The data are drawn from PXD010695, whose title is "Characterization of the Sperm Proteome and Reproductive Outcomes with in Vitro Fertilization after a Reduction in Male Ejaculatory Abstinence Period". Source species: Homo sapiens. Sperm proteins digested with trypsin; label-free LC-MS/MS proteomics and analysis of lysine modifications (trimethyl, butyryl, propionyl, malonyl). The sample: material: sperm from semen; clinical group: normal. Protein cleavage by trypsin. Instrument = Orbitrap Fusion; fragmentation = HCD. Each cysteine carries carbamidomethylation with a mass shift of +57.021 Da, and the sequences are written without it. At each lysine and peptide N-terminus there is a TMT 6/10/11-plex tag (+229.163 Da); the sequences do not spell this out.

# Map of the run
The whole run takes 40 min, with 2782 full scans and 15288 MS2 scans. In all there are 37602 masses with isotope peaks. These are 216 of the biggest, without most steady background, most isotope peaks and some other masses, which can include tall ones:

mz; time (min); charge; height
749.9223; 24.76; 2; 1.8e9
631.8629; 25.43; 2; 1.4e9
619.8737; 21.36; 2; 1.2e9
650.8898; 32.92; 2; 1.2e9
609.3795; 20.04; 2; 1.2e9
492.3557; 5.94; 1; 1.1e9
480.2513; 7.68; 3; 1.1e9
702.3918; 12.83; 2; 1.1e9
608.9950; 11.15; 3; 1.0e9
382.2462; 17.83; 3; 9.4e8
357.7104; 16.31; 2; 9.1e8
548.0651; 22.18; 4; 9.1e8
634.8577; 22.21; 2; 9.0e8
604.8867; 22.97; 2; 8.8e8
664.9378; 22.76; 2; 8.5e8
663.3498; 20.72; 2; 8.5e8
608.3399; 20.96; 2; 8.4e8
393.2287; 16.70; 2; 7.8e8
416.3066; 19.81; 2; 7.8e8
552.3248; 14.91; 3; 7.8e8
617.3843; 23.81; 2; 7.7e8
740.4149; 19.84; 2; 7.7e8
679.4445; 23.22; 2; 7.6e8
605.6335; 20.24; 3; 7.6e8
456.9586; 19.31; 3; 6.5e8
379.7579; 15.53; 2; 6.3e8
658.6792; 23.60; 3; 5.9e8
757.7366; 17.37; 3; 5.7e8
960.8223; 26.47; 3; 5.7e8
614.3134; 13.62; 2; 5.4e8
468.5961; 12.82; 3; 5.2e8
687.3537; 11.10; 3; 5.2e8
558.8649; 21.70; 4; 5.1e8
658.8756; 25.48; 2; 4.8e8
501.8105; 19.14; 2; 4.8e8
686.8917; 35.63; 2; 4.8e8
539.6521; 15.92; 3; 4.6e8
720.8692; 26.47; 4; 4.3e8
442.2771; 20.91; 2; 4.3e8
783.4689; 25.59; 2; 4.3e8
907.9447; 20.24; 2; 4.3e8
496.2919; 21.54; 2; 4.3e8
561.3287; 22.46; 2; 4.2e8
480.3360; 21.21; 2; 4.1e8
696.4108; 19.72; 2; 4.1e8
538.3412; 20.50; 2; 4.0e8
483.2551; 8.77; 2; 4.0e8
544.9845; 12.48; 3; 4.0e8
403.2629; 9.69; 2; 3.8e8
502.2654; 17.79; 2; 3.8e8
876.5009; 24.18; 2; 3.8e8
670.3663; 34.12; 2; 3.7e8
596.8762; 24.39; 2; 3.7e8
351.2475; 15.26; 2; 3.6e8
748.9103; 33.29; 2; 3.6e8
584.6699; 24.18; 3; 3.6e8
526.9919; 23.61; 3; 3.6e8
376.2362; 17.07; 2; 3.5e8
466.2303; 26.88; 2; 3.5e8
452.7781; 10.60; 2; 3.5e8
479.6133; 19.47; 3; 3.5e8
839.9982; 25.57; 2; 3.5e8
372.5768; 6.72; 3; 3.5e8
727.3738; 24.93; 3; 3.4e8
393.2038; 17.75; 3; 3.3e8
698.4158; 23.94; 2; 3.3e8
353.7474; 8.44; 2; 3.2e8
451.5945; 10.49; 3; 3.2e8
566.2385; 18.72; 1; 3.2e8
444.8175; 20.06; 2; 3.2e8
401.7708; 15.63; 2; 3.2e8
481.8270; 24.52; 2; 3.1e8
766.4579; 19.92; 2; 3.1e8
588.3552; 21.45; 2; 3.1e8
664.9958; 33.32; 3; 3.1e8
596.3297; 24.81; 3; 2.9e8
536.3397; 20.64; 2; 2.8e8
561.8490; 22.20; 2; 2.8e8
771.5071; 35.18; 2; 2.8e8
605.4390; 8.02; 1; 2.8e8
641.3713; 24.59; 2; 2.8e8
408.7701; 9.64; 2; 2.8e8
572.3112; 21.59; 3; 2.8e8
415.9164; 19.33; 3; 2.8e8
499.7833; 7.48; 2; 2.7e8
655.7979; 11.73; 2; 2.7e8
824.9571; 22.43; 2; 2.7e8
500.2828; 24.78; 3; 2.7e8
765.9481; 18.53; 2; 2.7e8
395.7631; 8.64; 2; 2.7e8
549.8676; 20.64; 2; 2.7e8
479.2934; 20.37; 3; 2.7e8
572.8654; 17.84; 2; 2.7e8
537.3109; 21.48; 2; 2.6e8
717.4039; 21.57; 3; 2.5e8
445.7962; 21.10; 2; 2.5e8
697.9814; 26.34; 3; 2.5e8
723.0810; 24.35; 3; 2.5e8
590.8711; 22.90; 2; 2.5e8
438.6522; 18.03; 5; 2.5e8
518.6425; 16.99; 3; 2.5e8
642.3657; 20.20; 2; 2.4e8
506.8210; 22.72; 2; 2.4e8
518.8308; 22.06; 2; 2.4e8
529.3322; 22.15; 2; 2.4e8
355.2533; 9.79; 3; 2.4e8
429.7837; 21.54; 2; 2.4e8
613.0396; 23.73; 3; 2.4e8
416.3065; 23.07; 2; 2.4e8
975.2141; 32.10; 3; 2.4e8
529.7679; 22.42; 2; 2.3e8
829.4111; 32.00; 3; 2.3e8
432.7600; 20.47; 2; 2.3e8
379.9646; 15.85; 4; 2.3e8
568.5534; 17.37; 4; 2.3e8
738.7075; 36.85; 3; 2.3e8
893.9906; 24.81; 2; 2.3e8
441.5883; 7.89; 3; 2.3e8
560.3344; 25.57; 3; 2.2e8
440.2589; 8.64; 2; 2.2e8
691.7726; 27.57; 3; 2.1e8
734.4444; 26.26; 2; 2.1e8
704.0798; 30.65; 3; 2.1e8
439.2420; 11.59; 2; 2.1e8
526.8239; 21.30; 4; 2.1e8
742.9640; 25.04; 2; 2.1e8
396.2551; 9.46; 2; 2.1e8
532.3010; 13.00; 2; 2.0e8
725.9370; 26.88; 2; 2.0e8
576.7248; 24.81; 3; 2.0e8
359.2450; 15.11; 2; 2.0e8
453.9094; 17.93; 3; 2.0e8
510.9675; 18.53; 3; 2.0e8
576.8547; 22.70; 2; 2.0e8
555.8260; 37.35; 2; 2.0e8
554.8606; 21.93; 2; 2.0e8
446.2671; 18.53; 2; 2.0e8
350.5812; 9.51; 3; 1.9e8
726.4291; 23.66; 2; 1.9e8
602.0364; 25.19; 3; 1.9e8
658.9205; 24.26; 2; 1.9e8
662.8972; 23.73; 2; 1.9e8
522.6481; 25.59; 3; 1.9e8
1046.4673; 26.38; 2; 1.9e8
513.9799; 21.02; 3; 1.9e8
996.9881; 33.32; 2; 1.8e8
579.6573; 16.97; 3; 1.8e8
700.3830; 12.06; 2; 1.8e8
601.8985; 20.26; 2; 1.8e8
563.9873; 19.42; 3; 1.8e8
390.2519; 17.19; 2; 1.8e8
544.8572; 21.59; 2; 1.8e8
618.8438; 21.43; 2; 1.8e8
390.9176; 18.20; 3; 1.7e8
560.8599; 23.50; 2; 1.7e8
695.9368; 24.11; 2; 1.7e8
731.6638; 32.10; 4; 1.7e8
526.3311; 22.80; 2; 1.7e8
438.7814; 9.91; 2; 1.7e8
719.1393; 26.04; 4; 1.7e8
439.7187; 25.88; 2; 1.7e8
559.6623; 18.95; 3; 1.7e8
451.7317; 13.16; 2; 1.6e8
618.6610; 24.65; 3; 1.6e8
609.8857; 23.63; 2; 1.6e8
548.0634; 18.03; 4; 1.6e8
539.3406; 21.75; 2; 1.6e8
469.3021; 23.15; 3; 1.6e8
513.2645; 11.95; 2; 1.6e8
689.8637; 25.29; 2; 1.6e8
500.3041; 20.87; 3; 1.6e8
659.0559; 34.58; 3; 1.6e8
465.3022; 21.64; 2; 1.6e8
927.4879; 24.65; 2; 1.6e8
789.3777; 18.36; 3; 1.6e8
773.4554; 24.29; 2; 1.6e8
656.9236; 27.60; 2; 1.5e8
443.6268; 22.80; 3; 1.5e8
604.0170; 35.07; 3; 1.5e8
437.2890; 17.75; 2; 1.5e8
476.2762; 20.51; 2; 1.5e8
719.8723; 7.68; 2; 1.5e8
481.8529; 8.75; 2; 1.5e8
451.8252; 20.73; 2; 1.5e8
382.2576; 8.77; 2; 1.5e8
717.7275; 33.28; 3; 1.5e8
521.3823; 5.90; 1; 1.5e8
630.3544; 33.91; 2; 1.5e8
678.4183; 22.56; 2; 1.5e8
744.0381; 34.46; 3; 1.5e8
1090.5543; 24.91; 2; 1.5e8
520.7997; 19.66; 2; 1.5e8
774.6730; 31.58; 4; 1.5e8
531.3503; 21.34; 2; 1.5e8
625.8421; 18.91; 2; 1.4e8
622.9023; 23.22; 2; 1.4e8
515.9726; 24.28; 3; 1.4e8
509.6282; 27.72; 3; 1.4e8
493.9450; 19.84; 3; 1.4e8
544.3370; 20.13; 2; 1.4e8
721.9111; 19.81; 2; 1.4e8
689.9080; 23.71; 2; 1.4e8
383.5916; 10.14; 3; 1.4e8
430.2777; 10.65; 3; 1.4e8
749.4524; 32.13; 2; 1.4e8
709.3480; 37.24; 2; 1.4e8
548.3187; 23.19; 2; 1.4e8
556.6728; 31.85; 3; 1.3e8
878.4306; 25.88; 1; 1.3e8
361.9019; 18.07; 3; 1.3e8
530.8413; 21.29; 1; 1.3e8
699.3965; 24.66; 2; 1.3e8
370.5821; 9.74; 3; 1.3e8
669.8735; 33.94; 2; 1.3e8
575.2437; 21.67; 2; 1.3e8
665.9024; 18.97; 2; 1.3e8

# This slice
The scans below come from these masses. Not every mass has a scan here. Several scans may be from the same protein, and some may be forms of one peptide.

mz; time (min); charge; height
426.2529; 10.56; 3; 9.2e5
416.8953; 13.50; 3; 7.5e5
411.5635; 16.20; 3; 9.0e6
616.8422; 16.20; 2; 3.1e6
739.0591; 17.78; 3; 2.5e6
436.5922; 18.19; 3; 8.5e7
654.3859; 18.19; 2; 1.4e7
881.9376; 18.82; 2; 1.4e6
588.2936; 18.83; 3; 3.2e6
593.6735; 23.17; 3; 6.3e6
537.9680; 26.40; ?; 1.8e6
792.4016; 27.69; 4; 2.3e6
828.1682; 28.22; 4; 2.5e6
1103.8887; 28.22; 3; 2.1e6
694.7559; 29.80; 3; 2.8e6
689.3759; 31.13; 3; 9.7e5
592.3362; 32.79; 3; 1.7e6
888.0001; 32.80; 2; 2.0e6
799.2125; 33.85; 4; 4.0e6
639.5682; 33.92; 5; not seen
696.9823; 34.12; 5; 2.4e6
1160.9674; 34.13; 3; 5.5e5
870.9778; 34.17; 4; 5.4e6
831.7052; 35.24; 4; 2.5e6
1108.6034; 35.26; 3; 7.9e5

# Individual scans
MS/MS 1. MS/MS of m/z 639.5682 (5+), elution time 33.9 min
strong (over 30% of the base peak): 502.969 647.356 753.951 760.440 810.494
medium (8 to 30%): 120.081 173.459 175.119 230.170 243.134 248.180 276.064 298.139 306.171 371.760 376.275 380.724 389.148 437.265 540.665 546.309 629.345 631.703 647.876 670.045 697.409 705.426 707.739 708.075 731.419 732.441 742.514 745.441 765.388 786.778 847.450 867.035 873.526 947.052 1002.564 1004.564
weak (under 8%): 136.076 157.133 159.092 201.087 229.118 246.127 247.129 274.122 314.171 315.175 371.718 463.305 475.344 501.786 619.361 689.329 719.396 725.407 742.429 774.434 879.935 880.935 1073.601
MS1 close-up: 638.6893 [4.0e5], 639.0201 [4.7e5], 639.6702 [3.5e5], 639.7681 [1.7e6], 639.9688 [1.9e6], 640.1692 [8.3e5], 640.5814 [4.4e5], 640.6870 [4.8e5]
What it could be:
1. ASGTTLLEALDCILPPTRPTDKPLR (firm, 99%)
Peak annotations: y(1) 175.119; int(EA) 201.087; int(LD) 229.118; whole tag 230.170; int(LE) 243.134; int(CI-CO) 246.127; int(CI) 274.122; int(DC) 276.064; int(LEA) 314.171; y(4)++ 371.760; int(LDC) 389.148; y(11)+++ 502.969; y(12)+++ 540.665; b(4) 546.309; a(5) 619.361; b(5)-H2O 629.345; y(14)+++ 631.703; b(5) 647.356; y(15)+++ 670.045; y(10)++ 705.426; y(16)+++ 707.739; y(16)+++ M+1 708.075; y(17)+++ 731.419; a(6) 732.441; b(6)-H2O 742.429; y(4) 742.514; y(11)-NH3++ 745.441; y(11)++ 753.951; b(6) 760.440; y(18)+++ 774.434; y(12)++ 810.494; y(13)++ 867.035; b(7) 873.526; y(14)++ 947.052; b(8) 1002.564; y(15)++ 1004.564; b(9) 1073.601

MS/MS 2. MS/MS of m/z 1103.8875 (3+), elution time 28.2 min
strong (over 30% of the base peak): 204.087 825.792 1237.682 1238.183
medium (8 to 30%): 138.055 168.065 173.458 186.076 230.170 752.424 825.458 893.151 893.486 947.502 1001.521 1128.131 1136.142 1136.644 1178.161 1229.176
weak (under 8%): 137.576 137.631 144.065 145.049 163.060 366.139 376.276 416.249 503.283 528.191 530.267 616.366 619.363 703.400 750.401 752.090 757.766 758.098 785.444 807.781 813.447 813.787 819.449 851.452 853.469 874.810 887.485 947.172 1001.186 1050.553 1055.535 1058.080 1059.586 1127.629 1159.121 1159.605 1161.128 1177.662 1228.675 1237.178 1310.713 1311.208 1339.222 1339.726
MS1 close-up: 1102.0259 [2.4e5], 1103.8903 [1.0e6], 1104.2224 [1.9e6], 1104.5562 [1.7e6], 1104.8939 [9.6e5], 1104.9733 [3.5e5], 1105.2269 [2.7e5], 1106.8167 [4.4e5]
What it could be:
1. WSLSVKN[Glycan:HexNAc2Hex3Fuc1]FTMNEK (good, 90%)
Peak annotations: HexNAc fragment oxonium 138.055; HexNAc fragment oxonium 144.065; HexNAc-2H2O oxonium 168.065; HexNAc-H2O oxonium 186.076; HexNAc oxonium 204.087; whole tag 230.170; HexHexNAc oxonium 366.139; y(1) 376.276; b(1) 416.249; b(2) 503.283; Hex2HexNAc oxonium 528.191; b(3) 616.366; y(3) 619.363; b(4) 703.400; y(4) 750.401; Y0+++ 757.766; Y0+++ M+1 758.098; Y1+++ 825.458; Y1+++ M+1 825.792; y(5) 851.452; Y2+++ 893.151; Y2+++ M+1 893.486; Y3+++ 947.172; Y4+++ 1001.186; Y0++ 1136.142; Y0++ M+1 1136.644; Y1++ 1237.682; Y1++ M+1 1238.183; Y1+Fuc++ 1310.713; Y1+Fuc++ M+1 1311.208; Y2++ 1339.222; Y2++ M+1 1339.726

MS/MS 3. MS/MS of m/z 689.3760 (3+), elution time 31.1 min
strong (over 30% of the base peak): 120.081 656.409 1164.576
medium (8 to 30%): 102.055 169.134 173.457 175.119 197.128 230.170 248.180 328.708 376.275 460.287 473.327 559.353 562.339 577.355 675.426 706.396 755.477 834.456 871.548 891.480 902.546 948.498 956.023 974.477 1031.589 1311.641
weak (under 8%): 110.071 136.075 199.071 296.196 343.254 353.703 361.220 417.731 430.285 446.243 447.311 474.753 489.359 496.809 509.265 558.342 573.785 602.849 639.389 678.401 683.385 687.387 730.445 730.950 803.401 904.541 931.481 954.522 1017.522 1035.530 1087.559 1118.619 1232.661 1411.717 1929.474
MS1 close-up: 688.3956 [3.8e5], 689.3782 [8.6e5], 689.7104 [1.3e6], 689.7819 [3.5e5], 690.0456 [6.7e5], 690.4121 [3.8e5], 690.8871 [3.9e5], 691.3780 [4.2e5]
What it could be:
1. LSFEQGGSEFVPVVVSR (firm, 99%)
Peak annotations: immonium E 102.055; immonium F 120.081; int(VP-CO) 169.134; y(1) 175.119; int(VP) 197.128; whole tag 230.170; int(VPV) 296.196; y(6)++ 328.708; b(1) 343.254; y(3) 361.220; b(2) 430.285; y(4) 460.287; y(5) 559.353; b(3) 577.355; y(6) 656.409; a(4) 678.401; b(4) 706.396; y(7) 755.477; b(5) 834.456; b(6) 891.480; y(8) 902.546; b(7) 948.498; b(8)-H2O 1017.522; y(9) 1031.589; b(8) 1035.530; y(10) 1118.619; b(9) 1164.576; y(12) 1232.661; b(10) 1311.641

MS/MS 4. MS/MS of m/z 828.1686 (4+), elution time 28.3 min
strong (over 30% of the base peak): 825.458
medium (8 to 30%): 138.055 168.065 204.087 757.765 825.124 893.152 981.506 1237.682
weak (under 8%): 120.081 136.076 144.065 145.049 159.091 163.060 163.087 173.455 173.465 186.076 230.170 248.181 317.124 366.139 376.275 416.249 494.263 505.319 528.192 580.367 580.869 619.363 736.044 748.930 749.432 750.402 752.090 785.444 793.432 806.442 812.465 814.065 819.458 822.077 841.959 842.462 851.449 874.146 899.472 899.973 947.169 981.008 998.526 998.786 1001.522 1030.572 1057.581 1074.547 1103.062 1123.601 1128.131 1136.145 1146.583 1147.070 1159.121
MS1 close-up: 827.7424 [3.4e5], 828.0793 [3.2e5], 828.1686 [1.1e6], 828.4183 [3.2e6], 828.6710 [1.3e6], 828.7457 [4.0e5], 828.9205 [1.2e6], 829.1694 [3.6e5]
What it could be:
1. WSLSVKN[Glycan:HexNAc2Hex3Fuc1]FTMNEK (good, 90%)
Peak annotations: immonium F 120.081; HexNAc fragment oxonium 138.055; HexNAc fragment oxonium 144.065; immonium W 159.091; HexNAc-2H2O oxonium 168.065; HexNAc-H2O oxonium 186.076; HexNAc oxonium 204.087; whole tag 230.170; HexHexNAc oxonium 366.139; y(1) 376.275; b(1) 416.249; y(2) 505.319; Hex2HexNAc oxonium 528.192; b(6)++ 580.367; b(6)++ M+1 580.869; y(3) 619.363; y(4) 750.402; Y0+++ 757.765; y(10)-H2O++ 819.458; Y1+++ 825.458; y(5) 851.449; Y1+Fuc+++ 874.146; Y2+++ 893.152; Y3+++ 947.169; y(6) 998.526; Y0++ 1136.145; Y1++ 1237.682

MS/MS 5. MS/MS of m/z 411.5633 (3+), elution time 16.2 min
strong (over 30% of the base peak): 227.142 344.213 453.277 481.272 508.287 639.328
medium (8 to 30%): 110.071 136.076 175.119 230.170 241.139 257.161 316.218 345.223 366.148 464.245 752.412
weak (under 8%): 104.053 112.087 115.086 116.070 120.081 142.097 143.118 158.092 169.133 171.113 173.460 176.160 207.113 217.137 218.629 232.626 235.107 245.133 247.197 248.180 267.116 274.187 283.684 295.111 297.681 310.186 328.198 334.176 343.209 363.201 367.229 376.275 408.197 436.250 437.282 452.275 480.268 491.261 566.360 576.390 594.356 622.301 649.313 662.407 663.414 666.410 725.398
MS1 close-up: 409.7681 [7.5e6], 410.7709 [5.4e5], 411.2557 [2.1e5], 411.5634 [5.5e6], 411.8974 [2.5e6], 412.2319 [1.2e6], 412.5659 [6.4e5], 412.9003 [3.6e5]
What it could be:
1. NHLMYAVR (firm, 99%)
Peak annotations: immonium M 104.053; immonium H 110.071; immonium R-NH3 112.087; immonium Y 136.076; int(AV-CO) 143.118; y(1)-NH3 158.092; int(AV) 171.113; y(1) 175.119; int(YA-CO) 207.113; int(LM-CO) 217.137; whole tag 230.170; b(2)-NH3++ 232.626; int(YA) 235.107; b(2)++ 241.139; int(LM) 245.133; y(2)-NH3 257.161; int(MY-CO) 267.116; y(2) 274.187; int(MY) 295.111; b(3)++ 297.681; a(1) 316.218; y(3)-NH3 328.198; int(YAV) 334.176; b(1) 344.213; y(3) 345.223; b(4)++ 363.201; int(MYA) 366.148; int(LMY) 408.197; a(2) 453.277; b(2)-NH3 464.245; b(2) 481.272; y(4)-NH3 491.261; y(4) 508.287; a(3) 566.360; b(3) 594.356; y(5)-NH3 622.301; y(5) 639.328; b(4) 725.398; y(6) 752.412

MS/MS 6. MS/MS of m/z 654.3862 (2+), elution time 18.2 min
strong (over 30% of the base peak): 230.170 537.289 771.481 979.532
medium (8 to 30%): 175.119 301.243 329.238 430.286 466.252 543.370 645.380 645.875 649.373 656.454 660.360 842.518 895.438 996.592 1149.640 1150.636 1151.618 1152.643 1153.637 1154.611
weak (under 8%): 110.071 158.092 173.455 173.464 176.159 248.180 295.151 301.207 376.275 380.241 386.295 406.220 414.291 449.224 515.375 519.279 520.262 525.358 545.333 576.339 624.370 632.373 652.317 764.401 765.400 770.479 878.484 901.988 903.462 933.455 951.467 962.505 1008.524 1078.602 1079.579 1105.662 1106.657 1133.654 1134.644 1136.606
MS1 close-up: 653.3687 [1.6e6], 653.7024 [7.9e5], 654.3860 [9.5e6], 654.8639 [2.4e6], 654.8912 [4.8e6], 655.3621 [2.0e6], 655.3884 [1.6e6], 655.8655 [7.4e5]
What it could be:
1. VTIIDAPGHR (firm, 99%)
Peak annotations: immonium H 110.071; y(1)-NH3 158.092; y(1) 175.119; whole tag 230.170; y(2)-NH3 295.151; a(1) 301.243; b(1) 329.238; b(2) 430.286; y(4)-NH3 449.224; y(4) 466.252; a(3) 515.375; y(5)-NH3 520.262; b(3)-H2O 525.358; y(5) 537.289; b(3) 543.370; precursor-H2O++ 645.380; precursor-NH3++ 645.875; y(6) 652.317; b(4) 656.454; y(7) 765.400; b(5) 771.481; b(6) 842.518; y(8) 878.484; y(9)-NH3 962.505; y(9) 979.532; b(8) 996.592; a(9) 1105.662; a(9) M+1 1106.657; b(9) 1133.654

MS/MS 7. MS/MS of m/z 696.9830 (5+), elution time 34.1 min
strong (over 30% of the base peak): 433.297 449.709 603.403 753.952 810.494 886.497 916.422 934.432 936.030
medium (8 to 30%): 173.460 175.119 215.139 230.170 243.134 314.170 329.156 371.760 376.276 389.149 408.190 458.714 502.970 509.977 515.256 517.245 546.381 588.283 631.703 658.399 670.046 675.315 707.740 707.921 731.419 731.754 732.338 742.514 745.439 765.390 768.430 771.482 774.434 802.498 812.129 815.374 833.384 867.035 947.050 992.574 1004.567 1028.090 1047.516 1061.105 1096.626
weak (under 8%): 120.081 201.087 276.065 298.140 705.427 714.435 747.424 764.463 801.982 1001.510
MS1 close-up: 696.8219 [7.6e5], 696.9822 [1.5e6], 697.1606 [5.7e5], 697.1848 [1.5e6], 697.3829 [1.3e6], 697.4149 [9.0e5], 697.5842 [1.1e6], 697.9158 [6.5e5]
Relative to scan 1, the neutral mass is about 287.07 Da heavier. Shared peaks include that scan's y(13)++, y(14)++, y(14)+++, y(15)++, y(15)+++, y(16)+++, y(17)+++ and y(18)+++. Shifted by that mass: that scan's b(4) to 833.384 (b(7) here), b(5) to 934.432 (b(8) here), b(6) to 1047.516 (b(9) here).
What it could be:
1. DGN[Deamidated]ASGTTLLEALDCILPPTRPTDKPLR (good, 95%)
Peak annotations: y(1) 175.119; int(EA) 201.087; int(TL) 215.139; whole tag 230.170; int(LE) 243.134; int(DC) 276.065; int(LEA) 314.170; y(4)++ 371.760; int(LDC) 389.149; y(11)+++ 502.970; b(3) 517.245; b(4) 588.283; y(14)+++ 631.703; y(15)+++ 670.046; b(5) 675.315; y(10)++ 705.427; y(16)+++ 707.740; y(17)+++ 731.419; y(17)+++ M+1 731.754; b(6) 732.338; y(4) 742.514; y(11)-NH3++ 745.439; y(11)++ 753.952; y(18)+++ 774.434; y(12)-NH3++ 801.982; y(12)++ 810.494; y(19)+++ 812.129; b(7)-H2O 815.374; b(7) 833.384; y(13)++ 867.035; b(8)-H2O 916.422; b(8) 934.432; y(14)++ 947.050; y(15)++ 1004.567; b(9) 1047.516; y(16)++ 1061.105; y(17)++ 1096.626

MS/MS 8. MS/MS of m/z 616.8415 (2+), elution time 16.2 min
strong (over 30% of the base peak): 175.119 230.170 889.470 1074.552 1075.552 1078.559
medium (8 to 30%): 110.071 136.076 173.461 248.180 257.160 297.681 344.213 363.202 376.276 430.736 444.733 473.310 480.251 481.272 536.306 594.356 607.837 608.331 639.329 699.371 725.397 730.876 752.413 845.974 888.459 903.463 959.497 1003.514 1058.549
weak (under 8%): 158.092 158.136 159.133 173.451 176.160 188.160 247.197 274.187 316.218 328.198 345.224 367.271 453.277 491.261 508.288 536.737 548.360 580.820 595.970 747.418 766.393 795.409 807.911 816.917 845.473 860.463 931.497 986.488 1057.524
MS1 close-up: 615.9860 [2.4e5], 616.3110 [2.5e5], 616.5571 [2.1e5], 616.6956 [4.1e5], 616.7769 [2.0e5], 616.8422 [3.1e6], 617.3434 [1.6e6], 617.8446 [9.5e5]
The same neutral mass as scan 5, at another charge and at about the same time. The peaks in common include scan 5's b(4), b(4)++, y(1), y(2), y(3), y(4), y(5) and y(6).
What it could be:
1. NHLMYAVR (firm, 99%)
Peak annotations: immonium H 110.071; immonium Y 136.076; y(1)-NH3 158.092; y(1) 175.119; whole tag 230.170; y(2)-NH3 257.160; y(2) 274.187; a(1) 316.218; y(3)-NH3 328.198; b(1) 344.213; y(3) 345.224; b(4)++ 363.202; b(5)++ 444.733; a(2) 453.277; b(6)++ 480.251; b(2) 481.272; y(4)-NH3 491.261; y(4) 508.288; b(3) 594.356; precursor-H2O++ 607.837; precursor-NH3++ 608.331; y(5) 639.329; b(4) 725.397; y(6) 752.413; a(5) 860.463; b(5) 888.459; y(7) 889.470; a(6) 931.497; b(6) 959.497

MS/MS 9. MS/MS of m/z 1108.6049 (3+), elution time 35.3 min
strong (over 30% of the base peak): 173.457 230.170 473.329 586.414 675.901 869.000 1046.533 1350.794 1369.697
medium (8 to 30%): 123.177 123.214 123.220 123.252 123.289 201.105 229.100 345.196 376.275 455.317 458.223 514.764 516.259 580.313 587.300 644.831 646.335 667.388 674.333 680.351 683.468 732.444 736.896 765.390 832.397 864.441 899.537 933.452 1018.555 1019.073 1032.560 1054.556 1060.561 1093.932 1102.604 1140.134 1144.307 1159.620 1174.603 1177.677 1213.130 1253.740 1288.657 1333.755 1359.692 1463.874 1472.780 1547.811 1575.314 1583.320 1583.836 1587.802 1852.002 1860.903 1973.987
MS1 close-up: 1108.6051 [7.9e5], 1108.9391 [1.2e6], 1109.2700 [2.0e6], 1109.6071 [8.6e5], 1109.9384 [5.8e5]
What it could be:
1. DGNASGTTLLEALDCILPPTRPTDKPL (firm, 99%)
Peak annotations: whole tag 230.170; b(1) 345.196; int(KP) 455.317; b(3) 516.259; y(3) 586.414; b(4) 587.300; a(5) 646.335; y(10)-NH3++ 667.388; b(5) 674.333; y(10)++ 675.901; y(11)++ 732.444; b(7) 832.397; y(13)++ 869.000; y(6) 899.537; b(8) 933.452; b(9) 1046.533; precursor-H2O+++ 1102.604; b(10) 1159.620; b(21)++ 1213.130; y(9) 1253.740; b(11) 1288.657; y(10)-NH3 1333.755; y(10) 1350.794; b(12) 1359.692; b(24)++ 1369.697; y(11) 1463.874; b(13) 1472.780; b(14) 1587.802; y(14) 1852.002; b(16) 1860.903; b(17) 1973.987

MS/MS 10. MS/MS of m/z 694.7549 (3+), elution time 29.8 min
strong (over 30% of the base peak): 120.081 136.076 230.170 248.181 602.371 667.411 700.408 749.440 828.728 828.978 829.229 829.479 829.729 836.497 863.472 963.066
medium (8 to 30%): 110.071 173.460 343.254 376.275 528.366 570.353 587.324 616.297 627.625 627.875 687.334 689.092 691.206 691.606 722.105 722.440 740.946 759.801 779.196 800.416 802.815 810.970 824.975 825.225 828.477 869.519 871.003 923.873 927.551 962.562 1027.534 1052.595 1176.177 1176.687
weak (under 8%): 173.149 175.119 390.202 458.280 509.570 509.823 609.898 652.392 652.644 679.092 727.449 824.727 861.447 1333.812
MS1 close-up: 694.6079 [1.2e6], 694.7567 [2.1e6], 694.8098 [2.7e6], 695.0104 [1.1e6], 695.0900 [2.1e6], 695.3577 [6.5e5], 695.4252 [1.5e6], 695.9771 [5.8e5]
What it could be:
1. IIKLEYDFPEK (firm, 99%)
Peak annotations: immonium F 120.081; immonium Y 136.076; whole tag 230.170; b(1) 343.254; y(1) 376.275; b(5)++ 528.366; y(3) 602.371; b(6)++ 609.898; b(7)++ 667.411; b(8)++ 740.946; y(4) 749.440; y(6) 1027.534; b(7) 1333.812

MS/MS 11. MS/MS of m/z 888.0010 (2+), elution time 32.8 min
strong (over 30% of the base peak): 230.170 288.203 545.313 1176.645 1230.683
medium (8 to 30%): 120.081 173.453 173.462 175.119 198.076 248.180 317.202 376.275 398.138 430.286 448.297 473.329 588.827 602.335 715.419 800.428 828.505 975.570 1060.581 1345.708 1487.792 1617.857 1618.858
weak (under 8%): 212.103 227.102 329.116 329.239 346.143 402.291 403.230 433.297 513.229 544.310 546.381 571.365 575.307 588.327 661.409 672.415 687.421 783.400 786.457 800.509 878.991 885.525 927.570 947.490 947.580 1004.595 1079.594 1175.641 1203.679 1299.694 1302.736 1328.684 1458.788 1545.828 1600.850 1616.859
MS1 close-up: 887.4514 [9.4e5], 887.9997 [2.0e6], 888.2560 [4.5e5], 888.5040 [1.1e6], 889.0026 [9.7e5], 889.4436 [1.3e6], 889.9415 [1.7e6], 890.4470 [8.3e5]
What it could be:
1. SIN[Deamidated]GILFPGGSVDLR (firm, 99%)
Peak annotations: immonium F 120.081; y(1) 175.119; int(PGG) 212.103; whole tag 230.170; y(2) 288.203; b(1) 317.202; a(2) 402.291; y(3) 403.230; b(2) 430.286; int(PGGSVD) 513.229; b(3) 545.313; b(4) 602.335; a(5) 687.421; b(5) 715.419; y(8)-NH3 783.400; y(8) 800.428; a(6) 800.509; b(6) 828.505; precursor-H2O++ 878.991; y(9) 947.490; a(7) 947.580; b(7) 975.570; y(10) 1060.581; y(12) 1230.683; y(13)-NH3 1328.684; y(13) 1345.708; y(14) 1458.788; b(13) 1487.792

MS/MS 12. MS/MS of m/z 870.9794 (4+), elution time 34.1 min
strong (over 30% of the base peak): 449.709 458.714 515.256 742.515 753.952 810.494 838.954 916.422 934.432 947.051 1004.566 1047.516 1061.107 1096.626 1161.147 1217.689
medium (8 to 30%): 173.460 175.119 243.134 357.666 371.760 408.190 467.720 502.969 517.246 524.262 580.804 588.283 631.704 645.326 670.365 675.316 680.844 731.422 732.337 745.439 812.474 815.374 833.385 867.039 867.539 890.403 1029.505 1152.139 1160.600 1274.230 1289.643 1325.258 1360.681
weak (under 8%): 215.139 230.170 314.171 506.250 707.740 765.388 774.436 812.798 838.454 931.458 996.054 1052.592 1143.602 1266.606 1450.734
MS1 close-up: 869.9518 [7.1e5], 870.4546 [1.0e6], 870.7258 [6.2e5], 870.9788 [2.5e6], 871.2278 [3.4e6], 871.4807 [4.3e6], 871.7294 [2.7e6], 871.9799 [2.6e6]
Same neutral mass as scan 7, at another charge and at about the same time. Recurring here: that scan's y(14)++, y(14)+++, y(15)++, y(16)++, y(16)+++, y(17)++, y(17)+++ and y(18)+++.
What it could be:
1. DGN[Deamidated]ASGTTLLEALDCILPPTRPTDKPLR (good, 95%)
Peak annotations: y(1) 175.119; int(TL) 215.139; whole tag 230.170; int(LE) 243.134; int(LEA) 314.171; y(4)++ 371.760; y(11)+++ 502.969; b(3) 517.246; b(4) 588.283; y(14)+++ 631.704; b(5) 675.316; y(16)+++ 707.740; y(17)+++ 731.422; b(6) 732.337; y(4) 742.515; y(11)-NH3++ 745.439; y(11)++ 753.952; y(18)+++ 774.436; y(12)++ 810.494; b(7)-H2O 815.374; b(7) 833.385; y(13)++ 867.039; y(13)++ M+1 867.539; b(8)-H2O 916.422; b(8) 934.432; y(14)++ 947.051; y(15)-NH3++ 996.054; y(15)++ 1004.566; b(9)-H2O 1029.505; b(9) 1047.516; y(16)-NH3++ 1052.592; y(16)++ 1061.107; y(17)++ 1096.626; y(18)-H2O++ 1152.139; b(10) 1160.600; y(18)++ 1161.147; y(19)++ 1217.689; y(20)++ 1274.230; b(11) 1289.643; b(12) 1360.681

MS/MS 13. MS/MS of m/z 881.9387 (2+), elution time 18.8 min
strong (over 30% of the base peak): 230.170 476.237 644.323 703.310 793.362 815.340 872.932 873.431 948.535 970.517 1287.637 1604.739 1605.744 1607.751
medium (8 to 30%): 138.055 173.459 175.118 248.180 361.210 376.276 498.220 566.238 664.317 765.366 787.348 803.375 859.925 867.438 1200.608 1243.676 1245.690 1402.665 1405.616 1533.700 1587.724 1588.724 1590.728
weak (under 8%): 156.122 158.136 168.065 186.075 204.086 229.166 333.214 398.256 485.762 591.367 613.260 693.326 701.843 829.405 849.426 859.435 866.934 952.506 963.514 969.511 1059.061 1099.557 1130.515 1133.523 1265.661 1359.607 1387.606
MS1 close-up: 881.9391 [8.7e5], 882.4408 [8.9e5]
What it could be:
1. MDSTEPPYSQK plus a sodium ion in place of a proton (+21.982 Da), site not determined (good, 90%)
Peak annotations: whole tag 230.170; a(1) 333.214; b(1) 361.210; y(1) 376.276; b(2) 476.237; y(3) 591.367; y(9)++ 644.323; b(4) 664.317; y(10)-NH3++ 693.326; y(10)++ 701.843; a(5) 787.348; b(5) 815.340; precursor-H2O++ 872.932; precursor-NH3++ 873.431; y(6) 948.535; y(7) 1099.557; y(8) 1200.608; y(9) 1287.637; a(10) 1359.607; b(10) 1387.606; y(10) 1402.665

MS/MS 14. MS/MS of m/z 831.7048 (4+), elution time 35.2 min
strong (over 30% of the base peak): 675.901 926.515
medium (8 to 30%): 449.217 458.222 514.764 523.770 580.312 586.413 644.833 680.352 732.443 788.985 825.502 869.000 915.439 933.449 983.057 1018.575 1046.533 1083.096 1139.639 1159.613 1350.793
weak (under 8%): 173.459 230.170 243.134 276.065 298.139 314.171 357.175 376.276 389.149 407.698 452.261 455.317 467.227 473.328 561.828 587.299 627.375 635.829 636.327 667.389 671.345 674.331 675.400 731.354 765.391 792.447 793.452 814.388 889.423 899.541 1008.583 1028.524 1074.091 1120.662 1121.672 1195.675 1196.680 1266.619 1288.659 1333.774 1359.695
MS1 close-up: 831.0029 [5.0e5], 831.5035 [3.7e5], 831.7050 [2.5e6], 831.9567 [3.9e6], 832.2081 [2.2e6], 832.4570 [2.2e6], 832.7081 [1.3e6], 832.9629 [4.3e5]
The same neutral mass as scan 9, at another charge and at about the same time. The peaks in common include that scan's b(11), b(12), y(3), y(6), y(10), y(10)++, y(11)++ and y(13)++.
What it could be:
1. DGNASGTTLLEALDCILPPTRPTDKPL (firm, 99%)
Peak annotations: whole tag 230.170; int(LE) 243.134; int(DC) 276.065; int(LEA) 314.171; int(LDC) 389.149; int(PPTR) 452.261; int(KP) 455.317; y(3) 586.413; b(4) 587.299; y(9)++ 627.375; y(10)-NH3++ 667.389; b(5) 674.331; y(10)++ 675.901; b(6) 731.354; y(11)++ 732.443; y(12)++ 788.985; b(7)-H2O 814.388; y(13)++ 869.000; y(6) 899.541; b(8)-H2O 915.439; y(14)++ 926.515; b(8) 933.449; y(15)++ 983.057; y(16)++ 1018.575; b(9)-H2O 1028.524; b(9) 1046.533; y(17)-H2O++ 1074.091; y(17)++ 1083.096; y(18)++ 1139.639; b(10) 1159.613; b(11) 1288.659; y(10)-NH3 1333.774; y(10) 1350.793; b(12) 1359.695

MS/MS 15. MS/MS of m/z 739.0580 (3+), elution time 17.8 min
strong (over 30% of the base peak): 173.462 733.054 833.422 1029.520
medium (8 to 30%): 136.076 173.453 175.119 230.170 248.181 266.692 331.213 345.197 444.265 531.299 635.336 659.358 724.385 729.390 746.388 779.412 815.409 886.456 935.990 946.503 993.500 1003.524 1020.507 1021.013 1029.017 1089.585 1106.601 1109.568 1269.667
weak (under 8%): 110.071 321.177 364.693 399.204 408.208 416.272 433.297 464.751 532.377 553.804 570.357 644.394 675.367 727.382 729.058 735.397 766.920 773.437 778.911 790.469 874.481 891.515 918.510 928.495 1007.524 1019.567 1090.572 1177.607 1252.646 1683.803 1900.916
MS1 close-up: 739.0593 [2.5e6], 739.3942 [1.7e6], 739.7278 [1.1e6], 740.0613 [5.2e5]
What it could be: no reliable match

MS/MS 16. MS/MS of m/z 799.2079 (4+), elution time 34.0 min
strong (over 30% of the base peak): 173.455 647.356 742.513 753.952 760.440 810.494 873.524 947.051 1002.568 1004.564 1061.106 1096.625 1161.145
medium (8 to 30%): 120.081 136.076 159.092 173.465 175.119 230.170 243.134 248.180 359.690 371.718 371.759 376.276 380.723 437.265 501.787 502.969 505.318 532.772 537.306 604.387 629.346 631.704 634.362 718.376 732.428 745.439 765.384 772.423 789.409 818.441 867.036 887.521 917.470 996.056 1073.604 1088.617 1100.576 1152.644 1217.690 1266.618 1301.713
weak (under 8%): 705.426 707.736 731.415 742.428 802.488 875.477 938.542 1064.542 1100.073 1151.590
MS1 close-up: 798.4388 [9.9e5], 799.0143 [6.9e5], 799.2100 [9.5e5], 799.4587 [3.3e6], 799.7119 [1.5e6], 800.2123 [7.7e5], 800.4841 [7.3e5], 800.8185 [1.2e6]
Same neutral mass as scan 1, at another charge and at about the same time. Recurring here: scan 1's y(11)+++, y(12)++, y(13)++, y(14)++, y(14)+++, y(15)++, y(16)+++ and y(17)+++.
What it could be:
1. ASGTTLLEALDCILPPTRPTDKPLR (firm, 99%)
Peak annotations: y(1) 175.119; whole tag 230.170; int(LE) 243.134; y(4)++ 371.759; y(11)+++ 502.969; b(5)-H2O 629.346; y(14)+++ 631.704; b(5) 647.356; y(10)++ 705.426; y(16)+++ 707.736; y(17)+++ 731.415; b(6)-H2O 742.428; y(4) 742.513; y(11)-NH3++ 745.439; y(11)++ 753.952; b(6) 760.440; y(12)++ 810.494; y(13)++ 867.036; b(7) 873.524; y(14)-NH3++ 938.542; y(14)++ 947.051; y(15)-NH3++ 996.056; b(8) 1002.568; y(15)++ 1004.564; y(16)++ 1061.106; b(9) 1073.604; y(17)++ 1096.625; y(18)++ 1161.145; y(19)++ 1217.690; b(11) 1301.713

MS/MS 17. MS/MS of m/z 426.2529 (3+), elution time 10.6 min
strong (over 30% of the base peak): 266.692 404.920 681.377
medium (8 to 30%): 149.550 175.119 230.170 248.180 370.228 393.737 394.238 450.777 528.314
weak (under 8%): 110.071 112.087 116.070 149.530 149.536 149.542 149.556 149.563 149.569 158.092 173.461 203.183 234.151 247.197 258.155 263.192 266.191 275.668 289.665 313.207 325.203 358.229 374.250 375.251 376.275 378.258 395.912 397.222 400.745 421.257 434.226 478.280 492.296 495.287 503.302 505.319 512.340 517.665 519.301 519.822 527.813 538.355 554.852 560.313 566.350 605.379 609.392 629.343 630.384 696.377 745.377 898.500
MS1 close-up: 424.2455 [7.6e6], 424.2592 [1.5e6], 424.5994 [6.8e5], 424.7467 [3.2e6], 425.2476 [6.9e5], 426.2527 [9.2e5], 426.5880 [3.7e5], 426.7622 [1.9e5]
What it could be:
1. M[Oxidation]GPVDKR (good, 95%)
Peak annotations: immonium R-NH3 112.087; y(1)-NH3 158.092; y(1) 175.119; whole tag 230.170; y(2)++ 266.692; b(2)-CH4SO 370.228; precursor-CH4SO+++ 404.920; b(2) 434.226; y(6)++ 450.777; b(4)-CH4SO 566.350; b(5)-CH4SO 681.377; b(5) 745.377

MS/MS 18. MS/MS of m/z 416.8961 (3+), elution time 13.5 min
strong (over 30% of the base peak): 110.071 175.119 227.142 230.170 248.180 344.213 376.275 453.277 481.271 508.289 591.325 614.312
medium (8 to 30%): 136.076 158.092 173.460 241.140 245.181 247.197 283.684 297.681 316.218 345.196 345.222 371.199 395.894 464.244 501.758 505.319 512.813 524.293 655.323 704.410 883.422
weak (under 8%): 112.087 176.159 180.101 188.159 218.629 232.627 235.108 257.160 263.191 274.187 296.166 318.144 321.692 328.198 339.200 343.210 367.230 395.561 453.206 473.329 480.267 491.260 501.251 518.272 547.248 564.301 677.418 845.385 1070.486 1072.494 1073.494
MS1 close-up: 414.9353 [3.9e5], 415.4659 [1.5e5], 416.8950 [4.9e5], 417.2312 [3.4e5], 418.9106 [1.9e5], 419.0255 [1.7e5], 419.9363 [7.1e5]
Against scan 8, the neutral mass is about 16.00 Da heavier. The peaks in common include scan 8's b(1), b(2), y(1), y(2), y(3) and y(4). Moved by the same mass, divided by the ion's charge: that scan's b(4)++ to 371.199, y(5) to 655.323.
What it could be:
1. NHLM[Oxidation]YAVR (firm, 99%)
Peak annotations: immonium H 110.071; immonium R-NH3 112.087; immonium Y 136.076; y(1)-NH3 158.092; y(1) 175.119; whole tag 230.170; b(2)-NH3++ 232.627; int(YA) 235.108; b(2)++ 241.140; y(2)-NH3 257.160; y(2) 274.187; b(3)++ 297.681; a(1) 316.218; y(3)-NH3 328.198; b(1) 344.213; y(3) 345.222; b(4)++ 371.199; precursor-CH4SO+++ 395.561; a(2) 453.277; b(2)-NH3 464.244; b(2) 481.271; y(4)-NH3 491.260; y(4) 508.289; y(5)-CH4SO 591.325; y(5) 655.323; y(6)-CH4SO 704.410

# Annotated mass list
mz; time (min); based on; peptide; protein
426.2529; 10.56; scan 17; M[Oxidation]GPVDKR; PDPK1
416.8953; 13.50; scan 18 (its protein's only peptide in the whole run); NHLM[Oxidation]YAVR; TSC22D3 (rests on one peptide)
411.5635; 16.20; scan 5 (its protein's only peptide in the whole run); NHLMYAVR; TSC22D3 (rests on one peptide)
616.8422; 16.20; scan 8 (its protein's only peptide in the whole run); NHLMYAVR; TSC22D3 (rests on one peptide)
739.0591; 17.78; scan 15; unknown; -
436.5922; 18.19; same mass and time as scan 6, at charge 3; VTIIDAPGHR; EEF1A1 (or a close relative)
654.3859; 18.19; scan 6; VTIIDAPGHR; EEF1A1 (or a close relative)
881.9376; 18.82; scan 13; MDSTEPPYSQK, carrying a sodium ion in place of a proton (+21.982 Da) at an undetermined site; EEF1A1 (or a close relative)
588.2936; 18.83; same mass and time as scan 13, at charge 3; MDSTEPPYSQK plus a sodium ion in place of a proton (+21.982 Da), site not determined; EEF1A1 (or a close relative)
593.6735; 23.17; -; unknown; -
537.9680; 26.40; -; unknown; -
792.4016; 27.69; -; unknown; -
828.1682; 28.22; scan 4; WSLSVKN[Glycan:HexNAc2Hex3Fuc1]FTMNEK; GGH
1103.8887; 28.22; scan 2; WSLSVKN[Glycan:HexNAc2Hex3Fuc1]FTMNEK; GGH
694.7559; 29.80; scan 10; IIKLEYDFPEK; PDPK1 (or a close relative)
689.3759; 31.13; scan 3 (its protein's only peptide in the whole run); LSFEQGGSEFVPVVVSR; IFT122 (rests on one peptide)
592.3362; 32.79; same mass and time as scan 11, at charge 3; SIN[Deamidated]GILFPGGSVDLR; GGH
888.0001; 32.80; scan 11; SIN[Deamidated]GILFPGGSVDLR; GGH
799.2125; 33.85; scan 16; ASGTTLLEALDCILPPTRPTDKPLR; EEF1A1 (or a close relative)
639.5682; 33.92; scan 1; ASGTTLLEALDCILPPTRPTDKPLR; EEF1A1 (or a close relative)
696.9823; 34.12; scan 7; DGN[Deamidated]ASGTTLLEALDCILPPTRPTDKPLR; EEF1A1 (or a close relative)
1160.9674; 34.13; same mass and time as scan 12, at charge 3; DGN[Deamidated]ASGTTLLEALDCILPPTRPTDKPLR; EEF1A1 (or a close relative)
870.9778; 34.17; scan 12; DGN[Deamidated]ASGTTLLEALDCILPPTRPTDKPLR; EEF1A1 (or a close relative)
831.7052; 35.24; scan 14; DGNASGTTLLEALDCILPPTRPTDKPL; EEF1A1 (or a close relative)
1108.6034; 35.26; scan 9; DGNASGTTLLEALDCILPPTRPTDKPL; EEF1A1 (or a close relative)

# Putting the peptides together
- Scans 1, 6, 7, 9, 12, 13, 14 and 16: 5 peptides of Elongation factor 1-alpha 1 (EEF1A1, P68104). These scans cover residues 87-96, 155-165 and 220-247 of its 462 residues. Each could also come from a close relative.
- Scans 2, 4 and 11: 2 peptides of Gamma-glutamyl hydrolase (GGH, Q92820). These scans cover residues 89-103 and 197-209 of its 318 residues.
- Scans 10 and 17: 2 peptides of 3-phosphoinositide-dependent protein kinase 1 (PDPK1, O15530). These scans cover residues 294-304 and 460-466 of its 556 residues. 1 of the peptides could also come from a close relative.